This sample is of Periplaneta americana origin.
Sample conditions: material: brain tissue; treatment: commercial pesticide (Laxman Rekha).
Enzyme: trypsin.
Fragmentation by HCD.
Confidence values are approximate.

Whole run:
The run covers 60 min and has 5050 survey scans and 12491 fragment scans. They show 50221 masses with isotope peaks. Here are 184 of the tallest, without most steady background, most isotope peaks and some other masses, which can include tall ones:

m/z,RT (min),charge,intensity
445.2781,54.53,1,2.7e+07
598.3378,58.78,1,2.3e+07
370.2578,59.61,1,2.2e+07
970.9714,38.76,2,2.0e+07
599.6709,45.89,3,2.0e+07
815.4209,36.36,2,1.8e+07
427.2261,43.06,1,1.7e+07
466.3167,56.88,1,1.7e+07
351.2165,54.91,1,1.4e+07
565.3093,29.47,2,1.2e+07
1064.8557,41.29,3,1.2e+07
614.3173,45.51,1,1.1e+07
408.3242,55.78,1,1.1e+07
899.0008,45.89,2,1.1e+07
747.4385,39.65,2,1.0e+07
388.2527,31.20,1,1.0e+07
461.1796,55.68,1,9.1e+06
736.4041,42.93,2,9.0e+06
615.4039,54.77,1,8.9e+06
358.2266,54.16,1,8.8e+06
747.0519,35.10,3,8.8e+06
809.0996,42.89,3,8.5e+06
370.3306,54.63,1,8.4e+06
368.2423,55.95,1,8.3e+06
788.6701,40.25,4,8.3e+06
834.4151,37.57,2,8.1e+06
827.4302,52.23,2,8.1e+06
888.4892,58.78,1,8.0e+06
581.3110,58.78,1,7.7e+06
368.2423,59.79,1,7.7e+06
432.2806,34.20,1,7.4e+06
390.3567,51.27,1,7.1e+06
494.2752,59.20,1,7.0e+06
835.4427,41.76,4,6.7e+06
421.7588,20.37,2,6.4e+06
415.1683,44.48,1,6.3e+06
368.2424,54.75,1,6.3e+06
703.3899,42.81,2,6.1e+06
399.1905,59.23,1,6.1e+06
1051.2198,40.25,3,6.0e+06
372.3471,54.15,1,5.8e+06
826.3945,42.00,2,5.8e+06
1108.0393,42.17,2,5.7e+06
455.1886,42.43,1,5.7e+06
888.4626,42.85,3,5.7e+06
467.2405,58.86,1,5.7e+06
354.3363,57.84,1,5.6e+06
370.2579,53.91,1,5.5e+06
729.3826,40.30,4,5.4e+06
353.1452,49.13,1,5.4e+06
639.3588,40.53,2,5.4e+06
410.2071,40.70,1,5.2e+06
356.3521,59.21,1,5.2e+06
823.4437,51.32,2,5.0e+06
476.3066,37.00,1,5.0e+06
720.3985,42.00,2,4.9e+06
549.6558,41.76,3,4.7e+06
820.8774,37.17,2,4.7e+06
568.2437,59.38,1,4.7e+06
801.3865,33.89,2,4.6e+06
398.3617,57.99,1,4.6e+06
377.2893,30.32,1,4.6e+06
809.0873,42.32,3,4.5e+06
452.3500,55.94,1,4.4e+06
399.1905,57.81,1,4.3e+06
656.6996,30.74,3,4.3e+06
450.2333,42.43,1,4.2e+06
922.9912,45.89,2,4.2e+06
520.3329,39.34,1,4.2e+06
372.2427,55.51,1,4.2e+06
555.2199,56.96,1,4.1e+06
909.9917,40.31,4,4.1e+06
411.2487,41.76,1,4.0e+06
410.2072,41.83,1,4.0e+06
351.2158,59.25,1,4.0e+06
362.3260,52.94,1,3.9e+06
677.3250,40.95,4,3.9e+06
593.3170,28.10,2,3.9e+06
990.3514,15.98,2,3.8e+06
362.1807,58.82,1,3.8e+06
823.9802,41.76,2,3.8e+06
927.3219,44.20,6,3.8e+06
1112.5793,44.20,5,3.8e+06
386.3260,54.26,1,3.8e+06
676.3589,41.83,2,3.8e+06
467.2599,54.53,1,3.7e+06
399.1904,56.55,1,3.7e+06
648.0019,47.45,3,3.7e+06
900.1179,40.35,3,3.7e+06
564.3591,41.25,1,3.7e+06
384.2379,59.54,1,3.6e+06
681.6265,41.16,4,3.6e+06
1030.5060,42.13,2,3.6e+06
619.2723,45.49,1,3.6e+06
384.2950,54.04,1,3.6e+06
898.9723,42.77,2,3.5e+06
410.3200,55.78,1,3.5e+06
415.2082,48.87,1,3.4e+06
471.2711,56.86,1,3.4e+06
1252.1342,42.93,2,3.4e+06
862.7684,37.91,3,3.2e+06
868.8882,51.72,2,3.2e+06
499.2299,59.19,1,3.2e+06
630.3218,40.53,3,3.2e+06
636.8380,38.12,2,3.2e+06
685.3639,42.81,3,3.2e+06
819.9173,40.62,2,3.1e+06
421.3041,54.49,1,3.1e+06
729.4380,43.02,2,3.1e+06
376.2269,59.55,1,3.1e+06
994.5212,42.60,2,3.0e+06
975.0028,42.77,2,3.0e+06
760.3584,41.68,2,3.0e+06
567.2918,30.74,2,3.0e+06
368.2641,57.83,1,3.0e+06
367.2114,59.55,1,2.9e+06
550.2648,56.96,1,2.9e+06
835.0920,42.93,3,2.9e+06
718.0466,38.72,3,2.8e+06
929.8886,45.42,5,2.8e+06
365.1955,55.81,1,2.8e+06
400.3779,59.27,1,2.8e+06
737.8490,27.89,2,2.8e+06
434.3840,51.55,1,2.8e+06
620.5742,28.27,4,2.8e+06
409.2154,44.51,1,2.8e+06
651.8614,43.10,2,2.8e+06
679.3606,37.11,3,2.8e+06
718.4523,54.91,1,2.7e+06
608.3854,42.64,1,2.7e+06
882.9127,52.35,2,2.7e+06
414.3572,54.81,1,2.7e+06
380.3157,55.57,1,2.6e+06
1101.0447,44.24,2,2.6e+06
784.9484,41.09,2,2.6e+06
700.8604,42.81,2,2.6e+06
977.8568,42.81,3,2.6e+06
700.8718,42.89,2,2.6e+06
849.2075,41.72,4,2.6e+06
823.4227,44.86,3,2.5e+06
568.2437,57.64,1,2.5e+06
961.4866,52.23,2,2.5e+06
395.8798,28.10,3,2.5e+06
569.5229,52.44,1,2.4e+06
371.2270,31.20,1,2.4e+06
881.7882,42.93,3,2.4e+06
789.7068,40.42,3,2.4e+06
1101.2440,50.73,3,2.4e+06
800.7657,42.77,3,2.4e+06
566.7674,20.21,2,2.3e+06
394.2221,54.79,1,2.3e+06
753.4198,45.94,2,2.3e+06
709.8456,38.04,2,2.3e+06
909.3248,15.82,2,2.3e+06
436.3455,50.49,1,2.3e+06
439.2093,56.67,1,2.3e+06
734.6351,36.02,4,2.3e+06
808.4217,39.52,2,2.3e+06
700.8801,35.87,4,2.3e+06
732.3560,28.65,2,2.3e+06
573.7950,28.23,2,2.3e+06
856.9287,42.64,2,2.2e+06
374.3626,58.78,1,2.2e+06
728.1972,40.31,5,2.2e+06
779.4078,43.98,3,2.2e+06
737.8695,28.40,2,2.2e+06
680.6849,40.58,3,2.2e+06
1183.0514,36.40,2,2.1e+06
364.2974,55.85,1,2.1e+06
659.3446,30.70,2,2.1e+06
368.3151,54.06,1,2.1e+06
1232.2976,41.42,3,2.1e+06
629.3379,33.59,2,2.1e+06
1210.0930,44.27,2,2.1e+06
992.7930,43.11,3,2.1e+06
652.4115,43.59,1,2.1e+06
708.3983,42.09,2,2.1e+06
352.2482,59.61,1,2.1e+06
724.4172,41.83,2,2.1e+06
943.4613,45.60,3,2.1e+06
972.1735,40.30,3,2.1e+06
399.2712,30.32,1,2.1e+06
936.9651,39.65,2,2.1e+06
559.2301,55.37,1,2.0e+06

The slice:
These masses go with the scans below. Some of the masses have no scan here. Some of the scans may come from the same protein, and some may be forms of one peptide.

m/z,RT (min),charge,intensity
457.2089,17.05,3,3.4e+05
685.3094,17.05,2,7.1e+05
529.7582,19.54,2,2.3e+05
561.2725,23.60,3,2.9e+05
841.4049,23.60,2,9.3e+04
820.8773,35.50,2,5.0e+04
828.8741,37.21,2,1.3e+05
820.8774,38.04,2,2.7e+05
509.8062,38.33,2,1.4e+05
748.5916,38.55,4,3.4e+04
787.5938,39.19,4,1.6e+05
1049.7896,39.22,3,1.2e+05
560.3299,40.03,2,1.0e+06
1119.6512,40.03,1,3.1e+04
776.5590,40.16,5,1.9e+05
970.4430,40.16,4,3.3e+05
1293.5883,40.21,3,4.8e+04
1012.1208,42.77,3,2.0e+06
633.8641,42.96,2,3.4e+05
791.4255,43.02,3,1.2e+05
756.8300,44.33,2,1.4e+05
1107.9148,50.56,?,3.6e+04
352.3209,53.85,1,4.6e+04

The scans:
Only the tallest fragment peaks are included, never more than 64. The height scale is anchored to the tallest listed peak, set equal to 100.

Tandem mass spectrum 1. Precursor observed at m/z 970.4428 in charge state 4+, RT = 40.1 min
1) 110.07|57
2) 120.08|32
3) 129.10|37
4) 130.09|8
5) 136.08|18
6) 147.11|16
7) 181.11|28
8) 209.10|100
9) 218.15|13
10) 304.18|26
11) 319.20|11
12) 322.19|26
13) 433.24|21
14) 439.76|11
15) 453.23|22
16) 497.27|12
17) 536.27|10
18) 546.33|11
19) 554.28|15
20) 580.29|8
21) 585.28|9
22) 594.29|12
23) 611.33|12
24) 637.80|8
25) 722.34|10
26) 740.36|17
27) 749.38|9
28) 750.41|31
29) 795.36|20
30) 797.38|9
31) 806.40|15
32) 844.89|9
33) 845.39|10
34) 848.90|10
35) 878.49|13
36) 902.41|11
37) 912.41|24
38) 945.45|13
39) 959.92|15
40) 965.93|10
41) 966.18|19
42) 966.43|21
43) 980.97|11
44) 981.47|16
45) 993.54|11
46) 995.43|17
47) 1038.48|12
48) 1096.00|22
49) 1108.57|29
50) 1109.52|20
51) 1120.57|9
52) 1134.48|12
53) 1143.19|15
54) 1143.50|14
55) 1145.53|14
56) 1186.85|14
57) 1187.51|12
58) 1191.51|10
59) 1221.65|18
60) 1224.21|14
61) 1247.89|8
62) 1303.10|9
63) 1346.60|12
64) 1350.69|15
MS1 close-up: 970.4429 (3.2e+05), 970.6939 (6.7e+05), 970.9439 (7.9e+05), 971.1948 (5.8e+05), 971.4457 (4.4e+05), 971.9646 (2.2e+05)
Peak labels:
147.11 → y1 +K
218.15 → y2 +A
319.20 → y3 +T
433.24 → y4 +N
546.33 → y5 +I
750.41 → y7 +GF
439.76 → y8++ +K
993.54 → y9 +D
497.27 → y9++
1108.57 → y10 +D
1221.65 → y11 +I
611.33 → y11++
1350.69 → y12 +E
749.38 → y13++ +F
806.40 → y14++ +N
945.45 → y16++ +YD
980.97 → y17++ +A
1038.48 → y18++ +D
1096.00 → y19++ +D
1145.53 → y20++ +V
1346.60 → y24++
209.10 → b2 +HA
322.19 → b3 +L
453.23 → b4 +M
554.28 → b5 +T
740.36 → b6 +W
797.38 → b7 +G
912.41 → b8 +D
594.29 → b10++ +KF
637.80 → b11++ +S
795.36 → b14++ +GEE
844.89 → b15++ +V
902.41 → b16++ +D
959.92 → b17++ +D
995.43 → b18++ +A
1134.48 → b20++ +YD
1191.51 → b21++ +N
129.10 → y1-H2O
130.09 → y1-NH3
304.18 → b3-H2O
536.27 → b5-H2O
722.34 → b6-H2O
585.28 → b10-H2O++
181.11 → a2
966.18 → p-NH3++++
110.07 → H immonium
120.08 → F immonium
136.08 → Y immonium
845.39 → b15++ isotope
966.43 → p-NH3++++ isotope
981.47 → y17++ isotope
First choice: HALMTWGDKFSGEEVDDAYDNFEIDDKGFINTAK
Est. probability: 99%
Alternative assignments: n/a
Protein: Putative Per a 8 allergen variant (A0A2P0XIZ1)

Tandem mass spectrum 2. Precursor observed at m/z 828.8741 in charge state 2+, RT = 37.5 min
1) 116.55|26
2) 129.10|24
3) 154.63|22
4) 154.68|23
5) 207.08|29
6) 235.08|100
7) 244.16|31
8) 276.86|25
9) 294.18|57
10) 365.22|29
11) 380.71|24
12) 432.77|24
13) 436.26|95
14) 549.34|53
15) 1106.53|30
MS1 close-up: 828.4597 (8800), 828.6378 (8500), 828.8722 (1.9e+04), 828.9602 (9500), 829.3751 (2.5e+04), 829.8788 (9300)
Peak labels:
294.18 → y2 +FK
365.22 → y3 +A
436.26 → y4 +A
549.34 → y5 +I
235.08 → b2 +M(ox)S
129.10 → y1-H2O
207.08 → a2
First choice: M(ox)SGGSDDDEVVIAAFK
Est. probability: 90%
Alternative assignments: n/a
Protein: Putative Per a 8 allergen variant (A0A2P0XIZ1)

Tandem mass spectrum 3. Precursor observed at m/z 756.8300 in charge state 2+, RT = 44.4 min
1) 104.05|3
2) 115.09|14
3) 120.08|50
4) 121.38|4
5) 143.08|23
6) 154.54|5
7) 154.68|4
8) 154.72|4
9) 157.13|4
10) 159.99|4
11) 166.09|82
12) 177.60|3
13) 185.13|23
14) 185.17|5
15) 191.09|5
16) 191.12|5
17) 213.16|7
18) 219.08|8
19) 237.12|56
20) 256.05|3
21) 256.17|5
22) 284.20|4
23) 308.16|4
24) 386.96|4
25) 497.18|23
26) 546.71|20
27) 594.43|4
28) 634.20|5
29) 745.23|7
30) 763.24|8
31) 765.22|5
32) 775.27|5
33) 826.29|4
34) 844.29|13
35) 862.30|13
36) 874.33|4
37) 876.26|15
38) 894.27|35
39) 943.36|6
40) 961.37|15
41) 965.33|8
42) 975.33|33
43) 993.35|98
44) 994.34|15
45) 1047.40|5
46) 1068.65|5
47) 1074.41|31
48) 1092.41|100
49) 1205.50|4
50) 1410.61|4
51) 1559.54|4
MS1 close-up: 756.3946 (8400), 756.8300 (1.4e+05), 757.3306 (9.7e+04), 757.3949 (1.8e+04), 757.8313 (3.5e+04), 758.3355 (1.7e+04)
Peak labels:
166.09 → y1 +F
237.12 → y2 +A
308.16 → y3 +A
219.08 → b2 +MS
765.22 → b8
894.27 → b9 +E
993.35 → b10 +V
1092.41 → b11 +V
1205.50 → b12 +I
876.26 → b9-H2O
975.33 → b10-H2O
1074.41 → b11-H2O
191.09 → a2
115.09 → int(AA-CO)
143.08 → int(AA)
157.13 → int(IA-CO)
185.13 → int(IA)
185.17 → int(VI-CO)
213.16 → int(VI)
256.17 → int(IAA)
284.20 → int(VIA)
104.05 → M immonium
120.08 → F immonium
First choice: MSGGSDDDEVVIAAF
Est. probability: 99%
Alternative assignments: n/a
Protein: Putative Per a 8 allergen variant (A0A2P0XIZ1)

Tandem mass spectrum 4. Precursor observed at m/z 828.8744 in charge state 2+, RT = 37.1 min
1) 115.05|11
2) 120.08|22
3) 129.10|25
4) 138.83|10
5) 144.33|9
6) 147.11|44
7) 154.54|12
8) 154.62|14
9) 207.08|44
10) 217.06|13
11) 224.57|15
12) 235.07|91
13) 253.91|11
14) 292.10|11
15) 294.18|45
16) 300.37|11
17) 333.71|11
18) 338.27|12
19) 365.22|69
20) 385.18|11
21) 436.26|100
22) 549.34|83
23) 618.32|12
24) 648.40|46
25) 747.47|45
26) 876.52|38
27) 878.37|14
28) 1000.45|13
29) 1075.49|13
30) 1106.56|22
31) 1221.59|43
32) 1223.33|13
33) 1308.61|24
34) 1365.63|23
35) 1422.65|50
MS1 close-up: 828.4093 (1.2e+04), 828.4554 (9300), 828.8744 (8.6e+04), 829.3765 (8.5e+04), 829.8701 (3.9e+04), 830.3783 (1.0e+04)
The same precursor as scan 2 and at about the same time. Recurring here: that scan's b2, y2, y3, y4 and y5.
Peak labels:
147.11 → y1 +K
294.18 → y2 +F
365.22 → y3 +A
436.26 → y4 +A
549.34 → y5 +I
648.40 → y6 +V
747.47 → y7 +V
876.52 → y8 +E
1106.56 → y10 +DD
1221.59 → y11 +D
1308.61 → y12 +S
1365.63 → y13 +G
1422.65 → y14 +G
235.07 → b2 +M(ox)S
292.10 → b3 +G
129.10 → y1-H2O
217.06 → b2-H2O
207.08 → a2
115.05 → int(GG)
120.08 → F immonium
First choice: M(ox)SGGSDDDEVVIAAFK
Est. probability: 99%
Alternative assignments: n/a
Protein: Putative Per a 8 allergen variant (A0A2P0XIZ1)

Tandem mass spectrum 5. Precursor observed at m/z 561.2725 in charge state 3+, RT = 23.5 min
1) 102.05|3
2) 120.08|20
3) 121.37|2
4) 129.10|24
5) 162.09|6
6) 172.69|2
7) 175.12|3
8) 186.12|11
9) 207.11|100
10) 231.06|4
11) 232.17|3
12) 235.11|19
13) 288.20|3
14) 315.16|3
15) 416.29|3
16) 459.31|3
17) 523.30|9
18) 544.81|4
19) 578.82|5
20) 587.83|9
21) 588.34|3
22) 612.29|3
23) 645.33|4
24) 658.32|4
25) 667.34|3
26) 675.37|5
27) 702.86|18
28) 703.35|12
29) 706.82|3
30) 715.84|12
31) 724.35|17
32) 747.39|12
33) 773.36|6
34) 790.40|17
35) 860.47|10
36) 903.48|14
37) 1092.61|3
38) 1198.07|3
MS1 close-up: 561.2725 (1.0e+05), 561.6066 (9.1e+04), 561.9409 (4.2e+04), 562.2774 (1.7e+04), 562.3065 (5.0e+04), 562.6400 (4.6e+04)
Peak labels:
175.12 → y1 +R
288.20 → y2 +L
459.31 → y3 +K(carb)
588.34 → y4 +E
675.37 → y5 +S
790.40 → y6 +D
903.48 → y7 +I
544.81 → y9++ +GK
724.35 → y12++ +DDE
235.11 → b2 +SF
658.32 → y11-NH3++
715.84 → y12-NH3++
207.11 → a2
186.12 → int(GK)
231.06 → int(DD)
315.16 → int(EGK)
102.05 → E immonium
120.08 → F immonium
First choice: SFDDEGKIDSEK(carb)LR
Est. probability: 85%
Alternative assignments: something else 15%
Protein: Putative Per a 8 allergen variant (A0A2P0XIZ1)

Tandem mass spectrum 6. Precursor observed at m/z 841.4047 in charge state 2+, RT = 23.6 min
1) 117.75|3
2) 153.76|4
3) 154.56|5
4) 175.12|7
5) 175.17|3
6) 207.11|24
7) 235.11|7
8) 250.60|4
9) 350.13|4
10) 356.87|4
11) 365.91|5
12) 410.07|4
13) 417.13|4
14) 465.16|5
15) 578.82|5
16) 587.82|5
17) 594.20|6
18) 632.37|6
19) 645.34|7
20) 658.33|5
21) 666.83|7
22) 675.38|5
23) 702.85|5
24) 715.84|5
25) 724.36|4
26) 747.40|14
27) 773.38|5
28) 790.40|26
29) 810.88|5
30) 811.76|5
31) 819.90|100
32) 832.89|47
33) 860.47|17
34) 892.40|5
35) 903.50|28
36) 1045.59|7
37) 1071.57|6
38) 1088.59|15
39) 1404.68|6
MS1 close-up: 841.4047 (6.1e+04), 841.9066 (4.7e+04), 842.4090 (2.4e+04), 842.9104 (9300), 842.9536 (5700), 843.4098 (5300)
The same neutral mass as scan 5, in a different charge state and at about the same time. The peaks in common include that scan's b2, y1, y5, y6, y7 and y12++.
Peak labels:
175.12 → y1 +R
675.38 → y5
790.40 → y6 +D
903.50 → y7 +I
1088.59 → y9 +GK
666.83 → y11++ +DE
724.36 → y12++ +D
235.11 → b2 +SF
350.13 → b3 +D
465.16 → b4 +D
594.20 → b5 +E
892.40 → b8 +GKI
773.38 → y6-NH3
1071.57 → y9-NH3
658.33 → y11-NH3++
715.84 → y12-NH3++
207.11 → a2
832.89 → p-NH3++
417.13 → int(DDEG)
First choice: SFDDEGKIDSEK(carb)LR
Est. probability: 80%
Alternative assignments: SFDDEGK(carb)IDSEKLR 5%; something else 15%
These differ only in where the modification sits.
Protein: Putative Per a 8 allergen variant (A0A2P0XIZ1)

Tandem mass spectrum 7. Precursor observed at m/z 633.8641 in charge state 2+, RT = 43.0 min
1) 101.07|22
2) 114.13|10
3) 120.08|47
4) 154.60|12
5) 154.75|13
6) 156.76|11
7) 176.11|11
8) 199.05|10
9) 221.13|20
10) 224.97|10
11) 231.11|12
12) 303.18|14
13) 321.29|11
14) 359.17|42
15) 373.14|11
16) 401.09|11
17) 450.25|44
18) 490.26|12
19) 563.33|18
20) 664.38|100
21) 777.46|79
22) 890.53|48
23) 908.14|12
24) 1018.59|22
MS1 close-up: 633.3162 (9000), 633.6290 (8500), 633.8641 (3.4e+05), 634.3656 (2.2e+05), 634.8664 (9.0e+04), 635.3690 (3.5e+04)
Peak labels:
303.18 → y3 +AGR
450.25 → y4 +F
563.33 → y5 +L
664.38 → y6 +T
777.46 → y7 +L
890.53 → y8 +L
1018.59 → y9 +Q
490.26 → b4
231.11 → b2-H2O
359.17 → b3-H2O
221.13 → a2
101.07 → Q immonium
120.08 → F immonium
First choice: FTQLLTLFAGR
Est. probability: 99%
Alternative assignments: n/a
Protein: Putative Per a 8 allergen variant (A0A2P0XIZ1)

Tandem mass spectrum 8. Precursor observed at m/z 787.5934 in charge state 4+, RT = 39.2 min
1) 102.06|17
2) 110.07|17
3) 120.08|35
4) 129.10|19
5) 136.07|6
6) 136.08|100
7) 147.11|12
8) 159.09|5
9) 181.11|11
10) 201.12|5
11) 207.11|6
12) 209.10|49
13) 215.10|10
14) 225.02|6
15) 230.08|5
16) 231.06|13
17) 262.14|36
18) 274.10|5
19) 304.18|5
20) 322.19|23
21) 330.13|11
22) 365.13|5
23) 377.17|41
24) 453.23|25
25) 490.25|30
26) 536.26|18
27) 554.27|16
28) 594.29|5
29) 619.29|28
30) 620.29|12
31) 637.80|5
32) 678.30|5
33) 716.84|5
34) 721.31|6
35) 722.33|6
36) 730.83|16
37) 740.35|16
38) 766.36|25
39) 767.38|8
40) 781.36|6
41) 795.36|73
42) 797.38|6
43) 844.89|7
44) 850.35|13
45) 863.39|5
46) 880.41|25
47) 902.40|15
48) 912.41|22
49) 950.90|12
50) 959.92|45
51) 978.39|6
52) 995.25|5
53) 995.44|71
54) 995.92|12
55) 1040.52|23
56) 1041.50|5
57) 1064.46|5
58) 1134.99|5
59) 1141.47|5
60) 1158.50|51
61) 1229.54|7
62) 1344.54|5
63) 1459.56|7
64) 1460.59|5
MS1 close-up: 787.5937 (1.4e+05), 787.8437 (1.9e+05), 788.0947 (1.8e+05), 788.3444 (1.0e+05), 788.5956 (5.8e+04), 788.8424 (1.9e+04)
Against scan 1, this peptide measures about 731.40 Da lighter. Recurring here: scan 1's b8, b10++, b11++, b14++, b15++, b16++, b17++ and y1. Moved by the same mass: that scan's y9 to 262.14 (y2 here), y10 to 377.17 (y3 here), y11 to 490.25 (y4 here), y12 to 619.29 (y5 here).
Peak labels:
147.11 → y1 +K
262.14 → y2 +D
377.17 → y3 +D
490.25 → y4 +I
619.29 → y5 +E
766.36 → y6 +F
880.41 → y7 +N
995.44 → y8 +D
1158.50 → y9 +Y
1229.54 → y10 +A
209.10 → b2 +HA
322.19 → b3 +L
453.23 → b4 +M
554.27 → b5 +T
740.35 → b6 +W
797.38 → b7 +G
912.41 → b8 +D
594.29 → b10++ +KF
637.80 → b11++ +S
730.83 → b13++ +GE
795.36 → b14++ +E
844.89 → b15++ +V
902.40 → b16++ +D
959.92 → b17++ +D
129.10 → y1-H2O
863.39 → y7-NH3
1141.47 → y9-NH3
304.18 → b3-H2O
536.26 → b5-H2O
181.11 → a2
215.10 → int(VD)
230.08 → int(DN)
231.06 → int(DD)
274.10 → int(SGE)
330.13 → int(VDD)
102.06 → E immonium
110.07 → H immonium
120.08 → F immonium
136.08 → Y immonium
159.09 → W immonium
First choice: HALMTWGDKFSGEEVDDAYDNFEIDDK
Est. probability: 99%
Alternative assignments: n/a
Protein: Putative Per a 8 allergen variant (A0A2P0XIZ1)

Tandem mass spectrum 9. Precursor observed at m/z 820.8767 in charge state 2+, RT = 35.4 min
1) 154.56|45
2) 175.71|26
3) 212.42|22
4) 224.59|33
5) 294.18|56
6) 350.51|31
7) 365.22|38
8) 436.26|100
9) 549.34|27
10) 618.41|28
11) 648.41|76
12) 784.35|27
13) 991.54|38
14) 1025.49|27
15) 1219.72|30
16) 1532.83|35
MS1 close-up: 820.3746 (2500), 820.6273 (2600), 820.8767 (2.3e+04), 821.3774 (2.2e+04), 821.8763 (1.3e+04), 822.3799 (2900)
Compared with scan 2, the neutral mass is about 15.99 Da lighter. Shared peaks include scan 2's y2, y3, y4 and y5.
Peak labels:
294.18 → y2 +FK
365.22 → y3 +A
436.26 → y4 +A
549.34 → y5 +I
648.41 → y6 +V
991.54 → y9 +DEV
First choice: MSGGSDDDEVVIAAFK
Est. probability: 90%
Alternative assignments: n/a
Protein: Putative Per a 8 allergen variant (A0A2P0XIZ1)

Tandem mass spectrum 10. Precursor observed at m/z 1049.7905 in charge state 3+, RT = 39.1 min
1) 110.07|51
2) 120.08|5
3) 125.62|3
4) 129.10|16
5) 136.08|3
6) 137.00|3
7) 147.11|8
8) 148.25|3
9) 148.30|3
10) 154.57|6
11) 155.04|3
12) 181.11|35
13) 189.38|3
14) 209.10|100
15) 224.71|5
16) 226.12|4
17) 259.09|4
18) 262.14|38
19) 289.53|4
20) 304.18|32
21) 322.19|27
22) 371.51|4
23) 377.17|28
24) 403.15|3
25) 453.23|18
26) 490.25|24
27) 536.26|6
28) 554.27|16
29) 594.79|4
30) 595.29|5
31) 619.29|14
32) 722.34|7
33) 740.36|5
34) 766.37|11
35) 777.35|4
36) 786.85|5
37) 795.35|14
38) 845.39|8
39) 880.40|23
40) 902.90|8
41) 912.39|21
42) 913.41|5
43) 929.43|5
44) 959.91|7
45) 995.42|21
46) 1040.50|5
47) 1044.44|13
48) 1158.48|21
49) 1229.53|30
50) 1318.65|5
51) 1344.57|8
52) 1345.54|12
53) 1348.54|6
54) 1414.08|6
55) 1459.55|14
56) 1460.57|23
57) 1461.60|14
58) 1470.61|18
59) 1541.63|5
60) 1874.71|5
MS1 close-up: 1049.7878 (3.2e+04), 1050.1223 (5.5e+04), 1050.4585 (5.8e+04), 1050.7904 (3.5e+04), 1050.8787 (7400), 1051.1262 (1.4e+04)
Same neutral mass as scan 8, at another charge and at about the same time. The peaks in common include scan 8's y3, y4, y5, y6, y7, y8, y9 and y10.
Peak labels:
147.11 → y1 +K
262.14 → y2 +D
377.17 → y3 +D
490.25 → y4 +I
619.29 → y5 +E
766.37 → y6 +F
880.40 → y7 +N
995.42 → y8 +D
1158.48 → y9 +Y
1229.53 → y10 +A
1344.57 → y11 +D
209.10 → b2 +HA
322.19 → b3 +L
453.23 → b4 +M
554.27 → b5 +T
740.36 → b6 +W
912.39 → b8 +GD
1040.50 → b9 +K
795.35 → b14++
959.91 → b17++ +VDD
129.10 → y1-H2O
1541.63 → y13-NH3
1461.60 → y25-NH3++
304.18 → b3-H2O
536.26 → b5-H2O
722.34 → b6-H2O
786.85 → b14-NH3++
181.11 → a2
259.09 → int(EE)
110.07 → H immonium
120.08 → F immonium
136.08 → Y immonium
First choice: HALMTWGDKFSGEEVDDAYDNFEIDDK
Est. probability: 99%
Alternative assignments: n/a
Protein: Putative Per a 8 allergen variant (A0A2P0XIZ1)

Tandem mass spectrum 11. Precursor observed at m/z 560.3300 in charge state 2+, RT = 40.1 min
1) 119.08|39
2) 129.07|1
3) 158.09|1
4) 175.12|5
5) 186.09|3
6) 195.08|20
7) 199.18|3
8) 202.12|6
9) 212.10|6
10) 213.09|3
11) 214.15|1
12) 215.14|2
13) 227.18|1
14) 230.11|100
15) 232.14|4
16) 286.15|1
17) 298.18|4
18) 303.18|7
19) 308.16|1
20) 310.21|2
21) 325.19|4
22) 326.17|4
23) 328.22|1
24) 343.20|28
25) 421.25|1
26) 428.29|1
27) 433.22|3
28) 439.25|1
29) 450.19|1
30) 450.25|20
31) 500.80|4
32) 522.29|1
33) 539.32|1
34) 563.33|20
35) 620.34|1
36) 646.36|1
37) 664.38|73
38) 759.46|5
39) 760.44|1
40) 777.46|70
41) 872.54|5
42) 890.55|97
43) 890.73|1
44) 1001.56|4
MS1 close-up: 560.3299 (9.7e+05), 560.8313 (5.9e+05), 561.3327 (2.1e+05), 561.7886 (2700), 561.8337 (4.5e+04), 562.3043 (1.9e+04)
Against scan 7, this peptide measures about 147.07 Da lighter. Recurring here: that scan's y3, y4, y5, y6, y7 and y8. Moved by the same mass: scan 7's b4 to 343.20 (b3 here).
Peak labels:
175.12 → y1 +R
232.14 → y2 +G
303.18 → y3 +A
450.25 → y4 +F
563.33 → y5 +L
664.38 → y6 +T
777.46 → y7 +L
890.55 → y8 +L
230.11 → b2 +TQ
343.20 → b3 +L
158.09 → y1-NH3
286.15 → y3-NH3
433.22 → y4-NH3
646.36 → y6-H2O
759.46 → y7-H2O
760.44 → y7-NH3
872.54 → y8-H2O
500.80 → y9-H2O++
212.10 → b2-H2O
213.09 → b2-NH3
325.19 → b3-H2O
326.17 → b3-NH3
439.25 → b4-NH3
539.32 → b5-H2O
202.12 → a2
129.07 → int(AG)
199.18 → int(LL-CO)
215.14 → int(LT)
227.18 → int(LL)
310.21 → int(LLT-H2O)
328.22 → int(LLT)
First choice: TQLLTLFAGR
Est. probability: 99%
Alternative assignments: n/a
Protein: Putative Per a 8 allergen variant (A0A2P0XIZ1)

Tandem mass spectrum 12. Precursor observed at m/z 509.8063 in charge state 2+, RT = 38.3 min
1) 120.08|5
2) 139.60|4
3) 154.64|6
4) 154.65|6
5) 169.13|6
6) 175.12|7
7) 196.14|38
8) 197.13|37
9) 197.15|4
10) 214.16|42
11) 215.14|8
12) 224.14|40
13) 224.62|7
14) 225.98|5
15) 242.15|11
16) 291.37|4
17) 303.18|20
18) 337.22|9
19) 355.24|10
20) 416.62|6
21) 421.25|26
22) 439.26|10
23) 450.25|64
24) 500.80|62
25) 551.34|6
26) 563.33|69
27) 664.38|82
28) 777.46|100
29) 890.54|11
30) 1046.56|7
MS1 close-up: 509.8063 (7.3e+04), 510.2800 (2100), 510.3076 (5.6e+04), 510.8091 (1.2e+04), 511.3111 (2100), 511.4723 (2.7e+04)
Against scan 11, this peptide measures about 101.05 Da lighter. The peaks in common include that scan's y1, y3, y4, y5, y6, y7 and y8. Shifted by that mass: scan 11's b3 to 242.15 (b2 here).
Peak labels:
175.12 → y1 +R
303.18 → y3 +AG
450.25 → y4 +F
563.33 → y5 +L
664.38 → y6 +T
777.46 → y7 +L
890.54 → y8 +L
242.15 → b2 +QL
355.24 → b3 +L
224.14 → b2-H2O
337.22 → b3-H2O
439.26 → b4-NH3
214.16 → a2
500.80 → p-H2O++
197.13 → int(LT-H2O)
215.14 → int(LT)
120.08 → F immonium
First choice: QLLTLFAGR
Est. probability: 99%
Alternative assignments: n/a
Protein: Putative Per a 8 allergen variant (A0A2P0XIZ1)

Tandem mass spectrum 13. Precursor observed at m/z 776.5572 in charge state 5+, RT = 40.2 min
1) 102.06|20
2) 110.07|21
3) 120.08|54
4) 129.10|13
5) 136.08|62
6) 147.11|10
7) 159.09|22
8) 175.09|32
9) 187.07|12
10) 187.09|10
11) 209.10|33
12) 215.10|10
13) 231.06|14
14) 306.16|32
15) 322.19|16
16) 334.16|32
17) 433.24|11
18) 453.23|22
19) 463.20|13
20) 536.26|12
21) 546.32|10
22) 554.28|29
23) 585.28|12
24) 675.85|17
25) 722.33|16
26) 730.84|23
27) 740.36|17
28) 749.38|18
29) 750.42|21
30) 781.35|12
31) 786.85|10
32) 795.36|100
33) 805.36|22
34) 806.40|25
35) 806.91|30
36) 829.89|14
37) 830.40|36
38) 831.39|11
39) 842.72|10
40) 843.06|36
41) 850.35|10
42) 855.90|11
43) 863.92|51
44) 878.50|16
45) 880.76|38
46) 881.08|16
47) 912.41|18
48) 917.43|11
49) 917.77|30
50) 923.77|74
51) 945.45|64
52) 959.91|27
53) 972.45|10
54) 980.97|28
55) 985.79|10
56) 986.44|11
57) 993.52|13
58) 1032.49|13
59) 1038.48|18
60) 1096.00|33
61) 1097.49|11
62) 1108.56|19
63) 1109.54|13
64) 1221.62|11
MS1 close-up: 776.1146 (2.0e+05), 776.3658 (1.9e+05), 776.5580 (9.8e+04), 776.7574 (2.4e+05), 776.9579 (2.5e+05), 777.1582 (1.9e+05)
Same neutral mass as scan 1, in a different charge state and at about the same time. Shared peaks include that scan's y7, y10, y13++, y14++, y16++, y17++, y18++ and y19++.
Peak labels:
147.11 → y1 +K
433.24 → y4 +NTA
546.32 → y5 +I
750.42 → y7 +GF
878.50 → y8 +K
1108.56 → y10 +DD
675.85 → y12++ +EI
749.38 → y13++ +F
806.40 → y14++ +N
863.92 → y15++ +D
945.45 → y16++ +Y
980.97 → y17++ +A
1038.48 → y18++ +D
1096.00 → y19++ +D
209.10 → b2 +HA
322.19 → b3 +L
453.23 → b4 +M
554.28 → b5 +T
740.36 → b6 +W
912.41 → b8 +GD
730.84 → b13++
795.36 → b14++ +E
959.91 → b17++ +VDD
129.10 → y1-H2O
972.45 → y17-NH3++
536.26 → b5-H2O
585.28 → b10-H2O++
786.85 → b14-NH3++
986.44 → b18-H2O++
187.07 → int(GE)
215.10 → int(VD)
231.06 → int(DD)
102.06 → E immonium
110.07 → H immonium
120.08 → F immonium
136.08 → Y immonium
159.09 → W immonium
806.91 → y14++ isotope
First choice: HALMTWGDKFSGEEVDDAYDNFEIDDKGFINTAK
Est. probability: 99%
Alternative assignments: n/a
Protein: Putative Per a 8 allergen variant (A0A2P0XIZ1)

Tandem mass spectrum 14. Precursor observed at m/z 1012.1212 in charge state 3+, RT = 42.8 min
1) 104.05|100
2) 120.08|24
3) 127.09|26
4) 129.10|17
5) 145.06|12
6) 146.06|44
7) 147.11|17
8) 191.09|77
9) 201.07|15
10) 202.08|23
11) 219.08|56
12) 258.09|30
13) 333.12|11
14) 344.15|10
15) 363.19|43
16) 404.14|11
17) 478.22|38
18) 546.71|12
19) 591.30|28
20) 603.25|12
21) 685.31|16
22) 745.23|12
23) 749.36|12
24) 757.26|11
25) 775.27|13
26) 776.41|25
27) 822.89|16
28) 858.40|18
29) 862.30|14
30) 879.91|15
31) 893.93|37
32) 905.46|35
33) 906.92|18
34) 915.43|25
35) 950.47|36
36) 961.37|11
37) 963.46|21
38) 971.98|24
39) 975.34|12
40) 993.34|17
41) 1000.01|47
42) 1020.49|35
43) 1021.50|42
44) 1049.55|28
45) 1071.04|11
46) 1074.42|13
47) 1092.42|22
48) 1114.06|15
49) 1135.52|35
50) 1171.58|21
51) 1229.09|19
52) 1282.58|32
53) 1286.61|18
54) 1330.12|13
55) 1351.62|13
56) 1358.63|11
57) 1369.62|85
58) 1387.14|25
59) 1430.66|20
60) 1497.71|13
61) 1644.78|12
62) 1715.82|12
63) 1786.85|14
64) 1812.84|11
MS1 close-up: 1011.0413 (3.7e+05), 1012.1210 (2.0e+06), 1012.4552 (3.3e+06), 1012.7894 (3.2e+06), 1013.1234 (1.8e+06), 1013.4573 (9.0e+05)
Peak labels: no assignments
First choice: not identified

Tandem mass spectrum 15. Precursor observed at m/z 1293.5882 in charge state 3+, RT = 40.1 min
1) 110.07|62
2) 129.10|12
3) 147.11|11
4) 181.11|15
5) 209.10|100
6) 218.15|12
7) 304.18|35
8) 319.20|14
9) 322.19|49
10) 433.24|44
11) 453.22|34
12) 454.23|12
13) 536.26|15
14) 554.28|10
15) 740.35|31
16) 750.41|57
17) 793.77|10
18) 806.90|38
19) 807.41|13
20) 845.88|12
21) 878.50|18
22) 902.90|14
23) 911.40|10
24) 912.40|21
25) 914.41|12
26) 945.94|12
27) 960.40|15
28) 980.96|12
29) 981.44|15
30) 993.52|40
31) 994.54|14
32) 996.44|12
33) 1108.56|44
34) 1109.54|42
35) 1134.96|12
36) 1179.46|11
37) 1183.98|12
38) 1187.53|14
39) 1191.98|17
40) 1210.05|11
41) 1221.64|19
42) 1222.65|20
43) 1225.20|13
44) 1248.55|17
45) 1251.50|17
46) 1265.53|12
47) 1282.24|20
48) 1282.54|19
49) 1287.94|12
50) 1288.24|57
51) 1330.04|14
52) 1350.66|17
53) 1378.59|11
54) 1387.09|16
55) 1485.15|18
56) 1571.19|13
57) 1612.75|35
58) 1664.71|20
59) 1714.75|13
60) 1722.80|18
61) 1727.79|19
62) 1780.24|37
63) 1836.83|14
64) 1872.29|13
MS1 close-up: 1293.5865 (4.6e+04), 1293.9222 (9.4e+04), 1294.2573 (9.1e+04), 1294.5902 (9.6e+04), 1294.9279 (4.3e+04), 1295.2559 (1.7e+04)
The same neutral mass as scan 1, at another charge and at about the same time. Shared peaks include scan 1's y3, y4, y7, y9, y10, y11, y12 and y17++.
Peak labels:
147.11 → y1 +K
218.15 → y2 +A
319.20 → y3 +T
433.24 → y4 +N
750.41 → y7 +GFI
878.50 → y8 +K
993.52 → y9 +D
1108.56 → y10 +D
1221.64 → y11 +I
1350.66 → y12 +E
980.96 → y17++
1210.05 → y21++
209.10 → b2 +HA
322.19 → b3 +L
453.22 → b4 +M
554.28 → b5 +T
740.35 → b6 +W
912.40 → b8 +GD
129.10 → y1-H2O
304.18 → b3-H2O
536.26 → b5-H2O
1714.75 → b30-H2O++
181.11 → a2
1287.94 → p-NH3+++
110.07 → H immonium
1222.65 → y11 isotope
First choice: HALMTWGDKFSGEEVDDAYDNFEIDDKGFINTAK
Est. probability: 99%
Alternative assignments: n/a
Protein: Putative Per a 8 allergen variant (A0A2P0XIZ1)

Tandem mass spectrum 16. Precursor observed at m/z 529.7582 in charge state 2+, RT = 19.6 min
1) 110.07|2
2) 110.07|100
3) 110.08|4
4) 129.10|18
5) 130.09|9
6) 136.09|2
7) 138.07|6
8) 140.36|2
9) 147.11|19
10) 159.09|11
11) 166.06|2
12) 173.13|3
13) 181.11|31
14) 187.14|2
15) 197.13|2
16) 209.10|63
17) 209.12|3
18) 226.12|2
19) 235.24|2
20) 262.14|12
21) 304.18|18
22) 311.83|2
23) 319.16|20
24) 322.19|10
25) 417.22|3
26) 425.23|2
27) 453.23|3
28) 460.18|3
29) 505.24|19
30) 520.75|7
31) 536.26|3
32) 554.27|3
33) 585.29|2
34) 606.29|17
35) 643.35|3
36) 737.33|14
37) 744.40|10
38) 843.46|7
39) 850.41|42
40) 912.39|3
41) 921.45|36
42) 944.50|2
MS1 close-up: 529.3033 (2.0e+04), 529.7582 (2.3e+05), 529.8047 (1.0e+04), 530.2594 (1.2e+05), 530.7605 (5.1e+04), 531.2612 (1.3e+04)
Compared with scan 8, the neutral mass is about 2088.84 Da lighter. Recurring here: that scan's b2, b3, b4, b5, y1 and y2.
Peak labels:
147.11 → y1 +K
262.14 → y2 +D
319.16 → y3 +G
505.24 → y4 +W
606.29 → y5 +T
737.33 → y6 +M
850.41 → y7 +L
921.45 → y8 +A
209.10 → b2 +HA
322.19 → b3 +L
453.23 → b4 +M
554.27 → b5 +T
129.10 → y1-H2O
130.09 → y1-NH3
304.18 → b3-H2O
536.26 → b5-H2O
181.11 → a2
425.23 → a4
520.75 → p-H2O++
417.22 → int(ALMT)
460.18 → int(TWGD)
110.07 → H immonium
159.09 → W immonium
First choice: HALMTWGDK
Est. probability: 99%
Alternative assignments: n/a
Protein: Putative Per a 8 allergen variant (A0A2P0XIZ1)

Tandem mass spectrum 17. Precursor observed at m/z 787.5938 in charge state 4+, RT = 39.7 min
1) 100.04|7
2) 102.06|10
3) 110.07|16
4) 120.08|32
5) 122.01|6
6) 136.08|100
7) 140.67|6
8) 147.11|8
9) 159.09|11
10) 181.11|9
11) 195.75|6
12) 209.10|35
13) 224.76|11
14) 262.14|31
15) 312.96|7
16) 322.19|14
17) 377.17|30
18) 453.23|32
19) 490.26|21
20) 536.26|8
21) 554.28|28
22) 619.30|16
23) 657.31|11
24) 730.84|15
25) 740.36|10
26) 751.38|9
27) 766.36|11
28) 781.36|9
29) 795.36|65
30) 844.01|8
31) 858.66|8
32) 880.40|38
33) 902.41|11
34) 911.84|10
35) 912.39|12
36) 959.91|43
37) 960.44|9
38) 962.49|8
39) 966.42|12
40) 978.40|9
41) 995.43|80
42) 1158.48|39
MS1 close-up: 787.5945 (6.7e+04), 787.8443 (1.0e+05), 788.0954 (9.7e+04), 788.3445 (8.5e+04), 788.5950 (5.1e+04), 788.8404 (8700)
The same precursor as scan 8 and at about the same time. Recurring here: that scan's y2, y3, y4, y5, y6, y7, y8 and y9.
Peak labels:
147.11 → y1 +K
262.14 → y2 +D
377.17 → y3 +D
490.26 → y4 +I
619.30 → y5 +E
766.36 → y6 +F
880.40 → y7 +N
995.43 → y8 +D
1158.48 → y9 +Y
209.10 → b2 +HA
322.19 → b3 +L
453.23 → b4 +M
554.28 → b5 +T
740.36 → b6 +W
730.84 → b13++
795.36 → b14++ +E
902.41 → b16++ +VD
959.91 → b17++ +D
978.40 → y8-NH3
536.26 → b5-H2O
657.31 → b12-H2O++
181.11 → a2
102.06 → E immonium
110.07 → H immonium
120.08 → F immonium
136.08 → Y immonium
159.09 → W immonium
First choice: HALMTWGDKFSGEEVDDAYDNFEIDDK
Est. probability: 99%
Alternative assignments: n/a
Protein: Putative Per a 8 allergen variant (A0A2P0XIZ1)

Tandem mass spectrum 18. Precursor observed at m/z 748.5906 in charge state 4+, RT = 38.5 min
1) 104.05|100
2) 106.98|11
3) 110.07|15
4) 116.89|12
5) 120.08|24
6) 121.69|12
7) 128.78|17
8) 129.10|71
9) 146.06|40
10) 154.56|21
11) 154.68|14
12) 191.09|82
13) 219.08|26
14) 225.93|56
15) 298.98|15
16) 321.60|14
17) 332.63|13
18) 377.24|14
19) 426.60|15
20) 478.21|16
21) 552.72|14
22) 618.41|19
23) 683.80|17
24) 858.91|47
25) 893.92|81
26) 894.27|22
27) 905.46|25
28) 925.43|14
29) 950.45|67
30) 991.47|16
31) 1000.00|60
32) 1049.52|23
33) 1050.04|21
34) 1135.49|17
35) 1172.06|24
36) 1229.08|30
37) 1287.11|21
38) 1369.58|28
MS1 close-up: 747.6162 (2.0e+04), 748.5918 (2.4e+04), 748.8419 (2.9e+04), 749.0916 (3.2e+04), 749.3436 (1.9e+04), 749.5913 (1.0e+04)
Peak labels:
478.21 → y4
905.46 → y8
1135.49 → y10 +DD
1369.58 → y12 +SF
893.92 → y16++
950.45 → y17++ +I
1000.00 → y18++ +V
1049.52 → y19++ +V
1229.08 → y22++ +DDE
219.08 → b2 +MS
894.27 → b9
129.10 → y1-H2O
991.47 → y18-NH3++
191.09 → a2
104.05 → M immonium
120.08 → F immonium
First choice: MSGGSDDDEVVIAAFKSFDDEGKIDSEK
Est. probability: 90%
Alternative assignments: n/a
Protein: Putative Per a 8 allergen variant (A0A2P0XIZ1)

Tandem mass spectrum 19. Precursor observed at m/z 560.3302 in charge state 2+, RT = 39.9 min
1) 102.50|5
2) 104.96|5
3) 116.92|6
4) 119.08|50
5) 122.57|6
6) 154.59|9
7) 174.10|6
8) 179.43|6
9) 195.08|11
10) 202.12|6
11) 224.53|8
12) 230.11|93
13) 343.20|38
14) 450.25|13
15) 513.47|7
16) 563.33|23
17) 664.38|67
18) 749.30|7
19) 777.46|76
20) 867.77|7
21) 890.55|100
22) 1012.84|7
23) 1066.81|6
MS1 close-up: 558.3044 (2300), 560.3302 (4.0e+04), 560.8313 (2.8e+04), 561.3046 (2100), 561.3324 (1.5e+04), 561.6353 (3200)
Same precursor as scan 11 and at about the same time. Shared peaks include that scan's b2, b3, y4, y5, y6, y7 and y8.
Peak labels:
450.25 → y4
563.33 → y5 +L
664.38 → y6 +T
777.46 → y7 +L
890.55 → y8 +L
230.11 → b2 +TQ
343.20 → b3 +L
202.12 → a2
First choice: TQLLTLFAGR
Est. probability: 99%
Alternative assignments: n/a
Protein: Putative Per a 8 allergen variant (A0A2P0XIZ1)

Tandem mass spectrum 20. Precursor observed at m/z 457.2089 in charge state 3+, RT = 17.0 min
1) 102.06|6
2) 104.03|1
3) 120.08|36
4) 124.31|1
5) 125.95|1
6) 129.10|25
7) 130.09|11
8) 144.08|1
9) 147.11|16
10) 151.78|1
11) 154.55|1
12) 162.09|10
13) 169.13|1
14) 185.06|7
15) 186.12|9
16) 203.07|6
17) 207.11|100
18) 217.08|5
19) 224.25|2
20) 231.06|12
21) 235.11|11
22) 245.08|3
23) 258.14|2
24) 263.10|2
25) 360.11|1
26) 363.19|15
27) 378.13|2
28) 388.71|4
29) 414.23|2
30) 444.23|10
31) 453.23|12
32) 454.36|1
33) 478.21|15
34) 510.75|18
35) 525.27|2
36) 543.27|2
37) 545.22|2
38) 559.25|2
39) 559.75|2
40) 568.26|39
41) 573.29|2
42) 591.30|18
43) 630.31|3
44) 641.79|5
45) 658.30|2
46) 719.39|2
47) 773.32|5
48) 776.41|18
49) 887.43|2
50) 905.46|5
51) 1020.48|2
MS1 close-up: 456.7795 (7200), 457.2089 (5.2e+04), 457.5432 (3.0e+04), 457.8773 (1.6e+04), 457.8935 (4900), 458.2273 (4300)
Against scan 5, the neutral mass is about 312.19 Da lighter. The peaks in common include scan 5's b2. Moved by the same mass, divided by the ion's charge: scan 5's y3 to 147.11 (y1 here), y5 to 363.19 (y3 here), y6 to 478.21 (y4 here), y7 to 591.30 (y5 here), y9++ to 388.71 (y7++ here).
Peak labels:
147.11 → y1 +K
363.19 → y3 +SE
478.21 → y4 +D
591.30 → y5 +I
719.39 → y6 +K
776.41 → y7 +G
388.71 → y7++
905.46 → y8 +E
453.23 → y8++
1020.48 → y9 +D
510.75 → y9++
568.26 → y10++ +D
641.79 → y11++ +F
235.11 → b2 +SF
129.10 → y1-H2O
130.09 → y1-NH3
258.14 → y2-H2O
573.29 → y5-H2O
444.23 → y8-H2O++
559.25 → y10-H2O++
559.75 → y10-NH3++
207.11 → a2
185.06 → int(DS-H2O)
186.12 → int(GK)
203.07 → int(DS)
217.08 → int(SE)
231.06 → int(DD)
245.08 → int(DE)
263.10 → int(FD)
360.11 → int(DDE)
378.13 → int(FDD)
414.23 → int(GKID)
102.06 → E immonium
120.08 → F immonium
First choice: SFDDEGKIDSEK
Est. probability: 99%
Alternative assignments: n/a
Protein: Putative Per a 8 allergen variant (A0A2P0XIZ1)

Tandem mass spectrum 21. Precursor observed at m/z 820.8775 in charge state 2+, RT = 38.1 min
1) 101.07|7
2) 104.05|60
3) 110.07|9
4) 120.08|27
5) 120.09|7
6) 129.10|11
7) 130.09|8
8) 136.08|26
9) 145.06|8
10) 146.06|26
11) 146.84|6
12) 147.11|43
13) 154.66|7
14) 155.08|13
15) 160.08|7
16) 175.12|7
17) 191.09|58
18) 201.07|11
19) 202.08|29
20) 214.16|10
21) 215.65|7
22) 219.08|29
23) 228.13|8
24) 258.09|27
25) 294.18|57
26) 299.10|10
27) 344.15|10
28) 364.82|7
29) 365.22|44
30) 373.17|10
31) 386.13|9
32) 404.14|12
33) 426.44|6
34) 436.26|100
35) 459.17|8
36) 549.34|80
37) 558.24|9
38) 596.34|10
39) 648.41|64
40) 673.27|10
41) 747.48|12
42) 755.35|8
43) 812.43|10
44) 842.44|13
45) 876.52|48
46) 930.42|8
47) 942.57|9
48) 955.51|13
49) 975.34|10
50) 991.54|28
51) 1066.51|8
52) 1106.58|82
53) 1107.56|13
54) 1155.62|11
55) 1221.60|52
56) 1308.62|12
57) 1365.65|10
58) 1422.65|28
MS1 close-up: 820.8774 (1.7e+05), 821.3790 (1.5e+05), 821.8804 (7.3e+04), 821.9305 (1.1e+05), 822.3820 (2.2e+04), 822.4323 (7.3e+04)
The same precursor as scan 9, but 3 min later. Recurring here: that scan's y2, y3, y4, y5, y6 and y9.
Peak labels:
147.11 → y1 +K
294.18 → y2 +F
365.22 → y3 +A
436.26 → y4 +A
549.34 → y5 +I
648.41 → y6 +V
747.48 → y7 +V
876.52 → y8 +E
991.54 → y9 +D
1106.58 → y10 +D
1221.60 → y11 +D
1308.62 → y12 +S
1365.65 → y13 +G
755.35 → y15++ +SG
219.08 → b2 +MS
129.10 → y1-H2O
130.09 → y1-NH3
201.07 → b2-H2O
258.09 → b3-H2O
975.34 → b10-H2O
191.09 → a2
145.06 → int(SG)
202.08 → int(SGG)
459.17 → int(DDEV)
104.05 → M immonium
120.08 → F immonium
First choice: MSGGSDDDEVVIAAFK
Est. probability: 99%
Alternative assignments: n/a
Protein: Putative Per a 8 allergen variant (A0A2P0XIZ1)

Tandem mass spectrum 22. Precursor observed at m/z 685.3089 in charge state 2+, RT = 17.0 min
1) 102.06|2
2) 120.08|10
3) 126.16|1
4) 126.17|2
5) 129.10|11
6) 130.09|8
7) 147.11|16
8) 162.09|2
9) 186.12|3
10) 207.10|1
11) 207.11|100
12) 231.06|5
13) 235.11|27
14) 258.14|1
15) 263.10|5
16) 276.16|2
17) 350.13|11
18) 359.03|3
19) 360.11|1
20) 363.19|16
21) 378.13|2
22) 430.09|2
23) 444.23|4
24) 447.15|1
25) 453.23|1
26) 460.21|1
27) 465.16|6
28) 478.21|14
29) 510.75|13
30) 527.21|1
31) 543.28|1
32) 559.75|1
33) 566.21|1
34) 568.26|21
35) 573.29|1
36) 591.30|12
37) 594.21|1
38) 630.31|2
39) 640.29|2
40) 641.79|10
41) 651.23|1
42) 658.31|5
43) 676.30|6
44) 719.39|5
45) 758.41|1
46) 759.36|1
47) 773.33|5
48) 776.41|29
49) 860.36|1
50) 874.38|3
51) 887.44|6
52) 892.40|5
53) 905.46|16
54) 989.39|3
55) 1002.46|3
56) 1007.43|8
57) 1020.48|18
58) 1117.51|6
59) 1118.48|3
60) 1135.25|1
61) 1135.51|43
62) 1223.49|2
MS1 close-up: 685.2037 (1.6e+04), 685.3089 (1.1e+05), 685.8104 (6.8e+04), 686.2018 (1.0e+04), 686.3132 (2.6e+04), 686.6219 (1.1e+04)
Same neutral mass as scan 20, at another charge and at about the same time. Shared peaks include that scan's y6, y7, y8, y8++, y9, y9++, y10++ and y11++.
Peak labels:
147.11 → y1 +K
276.16 → y2 +E
363.19 → y3 +S
478.21 → y4 +D
591.30 → y5 +I
719.39 → y6 +K
776.41 → y7 +G
905.46 → y8 +E
453.23 → y8++
1020.48 → y9 +D
510.75 → y9++
1135.51 → y10 +D
568.26 → y10++
641.79 → y11++ +F
235.11 → b2 +SF
350.13 → b3 +D
465.16 → b4 +D
594.21 → b5 +E
651.23 → b6 +G
892.40 → b8 +KI
1007.43 → b9 +D
129.10 → y1-H2O
130.09 → y1-NH3
258.14 → y2-H2O
460.21 → y4-H2O
573.29 → y5-H2O
758.41 → y7-H2O
444.23 → y8-H2O++
1117.51 → y10-H2O
1118.48 → y10-NH3
447.15 → b4-H2O
207.11 → a2
566.21 → a5
676.30 → p-H2O++
186.12 → int(GK)
231.06 → int(DD)
263.10 → int(FD)
360.11 → int(DDE)
378.13 → int(FDD)
102.06 → E immonium
120.08 → F immonium
First choice: SFDDEGKIDSEK
Est. probability: 99%
Alternative assignments: n/a
Protein: Putative Per a 8 allergen variant (A0A2P0XIZ1)

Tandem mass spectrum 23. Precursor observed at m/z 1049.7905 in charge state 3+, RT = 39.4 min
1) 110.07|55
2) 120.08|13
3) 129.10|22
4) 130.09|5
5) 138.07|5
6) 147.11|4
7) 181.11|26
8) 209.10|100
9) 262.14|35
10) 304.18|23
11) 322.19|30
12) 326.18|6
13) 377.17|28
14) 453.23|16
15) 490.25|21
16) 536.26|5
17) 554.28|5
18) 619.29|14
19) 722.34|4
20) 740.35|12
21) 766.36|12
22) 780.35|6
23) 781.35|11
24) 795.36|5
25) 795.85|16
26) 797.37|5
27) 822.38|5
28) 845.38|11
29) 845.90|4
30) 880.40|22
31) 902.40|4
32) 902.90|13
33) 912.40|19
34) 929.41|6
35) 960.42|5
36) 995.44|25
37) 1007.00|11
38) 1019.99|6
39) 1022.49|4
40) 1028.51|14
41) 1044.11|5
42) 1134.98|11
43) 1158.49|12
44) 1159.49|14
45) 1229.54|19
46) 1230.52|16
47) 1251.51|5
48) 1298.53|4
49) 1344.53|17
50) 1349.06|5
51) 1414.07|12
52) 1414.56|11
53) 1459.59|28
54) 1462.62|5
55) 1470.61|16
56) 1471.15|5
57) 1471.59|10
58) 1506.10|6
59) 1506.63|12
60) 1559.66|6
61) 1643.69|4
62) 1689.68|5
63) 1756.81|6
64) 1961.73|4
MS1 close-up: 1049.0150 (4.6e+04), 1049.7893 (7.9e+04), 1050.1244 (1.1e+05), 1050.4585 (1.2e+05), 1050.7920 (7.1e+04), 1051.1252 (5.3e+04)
Same precursor as scan 10 and at about the same time. Shared peaks include that scan's y3, y4, y5, y6, y7, y8, y9 and y10.
Peak labels:
147.11 → y1 +K
262.14 → y2 +D
377.17 → y3 +D
490.25 → y4 +I
619.29 → y5 +E
766.36 → y6 +F
880.40 → y7 +N
995.44 → y8 +D
1158.49 → y9 +Y
1229.54 → y10 +A
1459.59 → y12 +DD
209.10 → b2 +HA
322.19 → b3 +L
453.23 → b4 +M
554.28 → b5 +T
740.35 → b6 +W
797.37 → b7 +G
912.40 → b8 +D
795.36 → b14++
902.40 → b16++ +VD
129.10 → y1-H2O
130.09 → y1-NH3
304.18 → b3-H2O
536.26 → b5-H2O
722.34 → b6-H2O
1022.49 → b9-H2O
181.11 → a2
1044.11 → p-NH3+++
110.07 → H immonium
120.08 → F immonium
1159.49 → y9 isotope
First choice: HALMTWGDKFSGEEVDDAYDNFEIDDK
Est. probability: 99%
Alternative assignments: n/a
Protein: Putative Per a 8 allergen variant (A0A2P0XIZ1)

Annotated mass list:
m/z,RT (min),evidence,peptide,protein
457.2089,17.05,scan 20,SFDDEGKIDSEK,Putative Per a 8 allergen variant (A0A2P0XIZ1)
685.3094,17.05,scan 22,SFDDEGKIDSEK,Putative Per a 8 allergen variant (A0A2P0XIZ1)
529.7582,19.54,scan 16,HALMTWGDK,Putative Per a 8 allergen variant (A0A2P0XIZ1)
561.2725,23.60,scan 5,SFDDEGKIDSEK(carb)LR,Putative Per a 8 allergen variant (A0A2P0XIZ1)
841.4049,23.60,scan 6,SFDDEGKIDSEK(carb)LR (site uncertain),Putative Per a 8 allergen variant (A0A2P0XIZ1)
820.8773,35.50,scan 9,MSGGSDDDEVVIAAFK,Putative Per a 8 allergen variant (A0A2P0XIZ1)
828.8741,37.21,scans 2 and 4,M(ox)SGGSDDDEVVIAAFK,Putative Per a 8 allergen variant (A0A2P0XIZ1)
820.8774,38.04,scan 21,MSGGSDDDEVVIAAFK,Putative Per a 8 allergen variant (A0A2P0XIZ1)
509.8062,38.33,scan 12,QLLTLFAGR,Putative Per a 8 allergen variant (A0A2P0XIZ1)
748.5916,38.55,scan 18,MSGGSDDDEVVIAAFKSFDDEGKIDSEK,Putative Per a 8 allergen variant (A0A2P0XIZ1)
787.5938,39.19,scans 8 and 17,HALMTWGDKFSGEEVDDAYDNFEIDDK,Putative Per a 8 allergen variant (A0A2P0XIZ1)
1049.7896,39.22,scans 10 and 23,HALMTWGDKFSGEEVDDAYDNFEIDDK,Putative Per a 8 allergen variant (A0A2P0XIZ1)
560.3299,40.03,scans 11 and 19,TQLLTLFAGR,Putative Per a 8 allergen variant (A0A2P0XIZ1)
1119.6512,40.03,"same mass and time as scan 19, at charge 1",TQLLTLFAGR,Putative Per a 8 allergen variant (A0A2P0XIZ1)
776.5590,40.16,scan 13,HALMTWGDKFSGEEVDDAYDNFEIDDKGFINTAK,Putative Per a 8 allergen variant (A0A2P0XIZ1)
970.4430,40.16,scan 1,HALMTWGDKFSGEEVDDAYDNFEIDDKGFINTAK,Putative Per a 8 allergen variant (A0A2P0XIZ1)
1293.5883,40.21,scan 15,HALMTWGDKFSGEEVDDAYDNFEIDDKGFINTAK,Putative Per a 8 allergen variant (A0A2P0XIZ1)
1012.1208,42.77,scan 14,not assigned,-
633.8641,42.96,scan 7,FTQLLTLFAGR,Putative Per a 8 allergen variant (A0A2P0XIZ1)
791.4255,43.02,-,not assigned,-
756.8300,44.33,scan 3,MSGGSDDDEVVIAAF,Putative Per a 8 allergen variant (A0A2P0XIZ1)
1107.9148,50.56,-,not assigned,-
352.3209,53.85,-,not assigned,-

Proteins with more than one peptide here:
- Scans 1, 2, 3, 4, 5, 6, 7, 8, 9, 10, 11, 12, 13, 15, 16, 17, 18, 19, 20, 21, 22 and 23: 11 peptides of Putative Per a 8 allergen variant (A0A2P0XIZ1). These scans cover residues 114-188 of its 208 residues.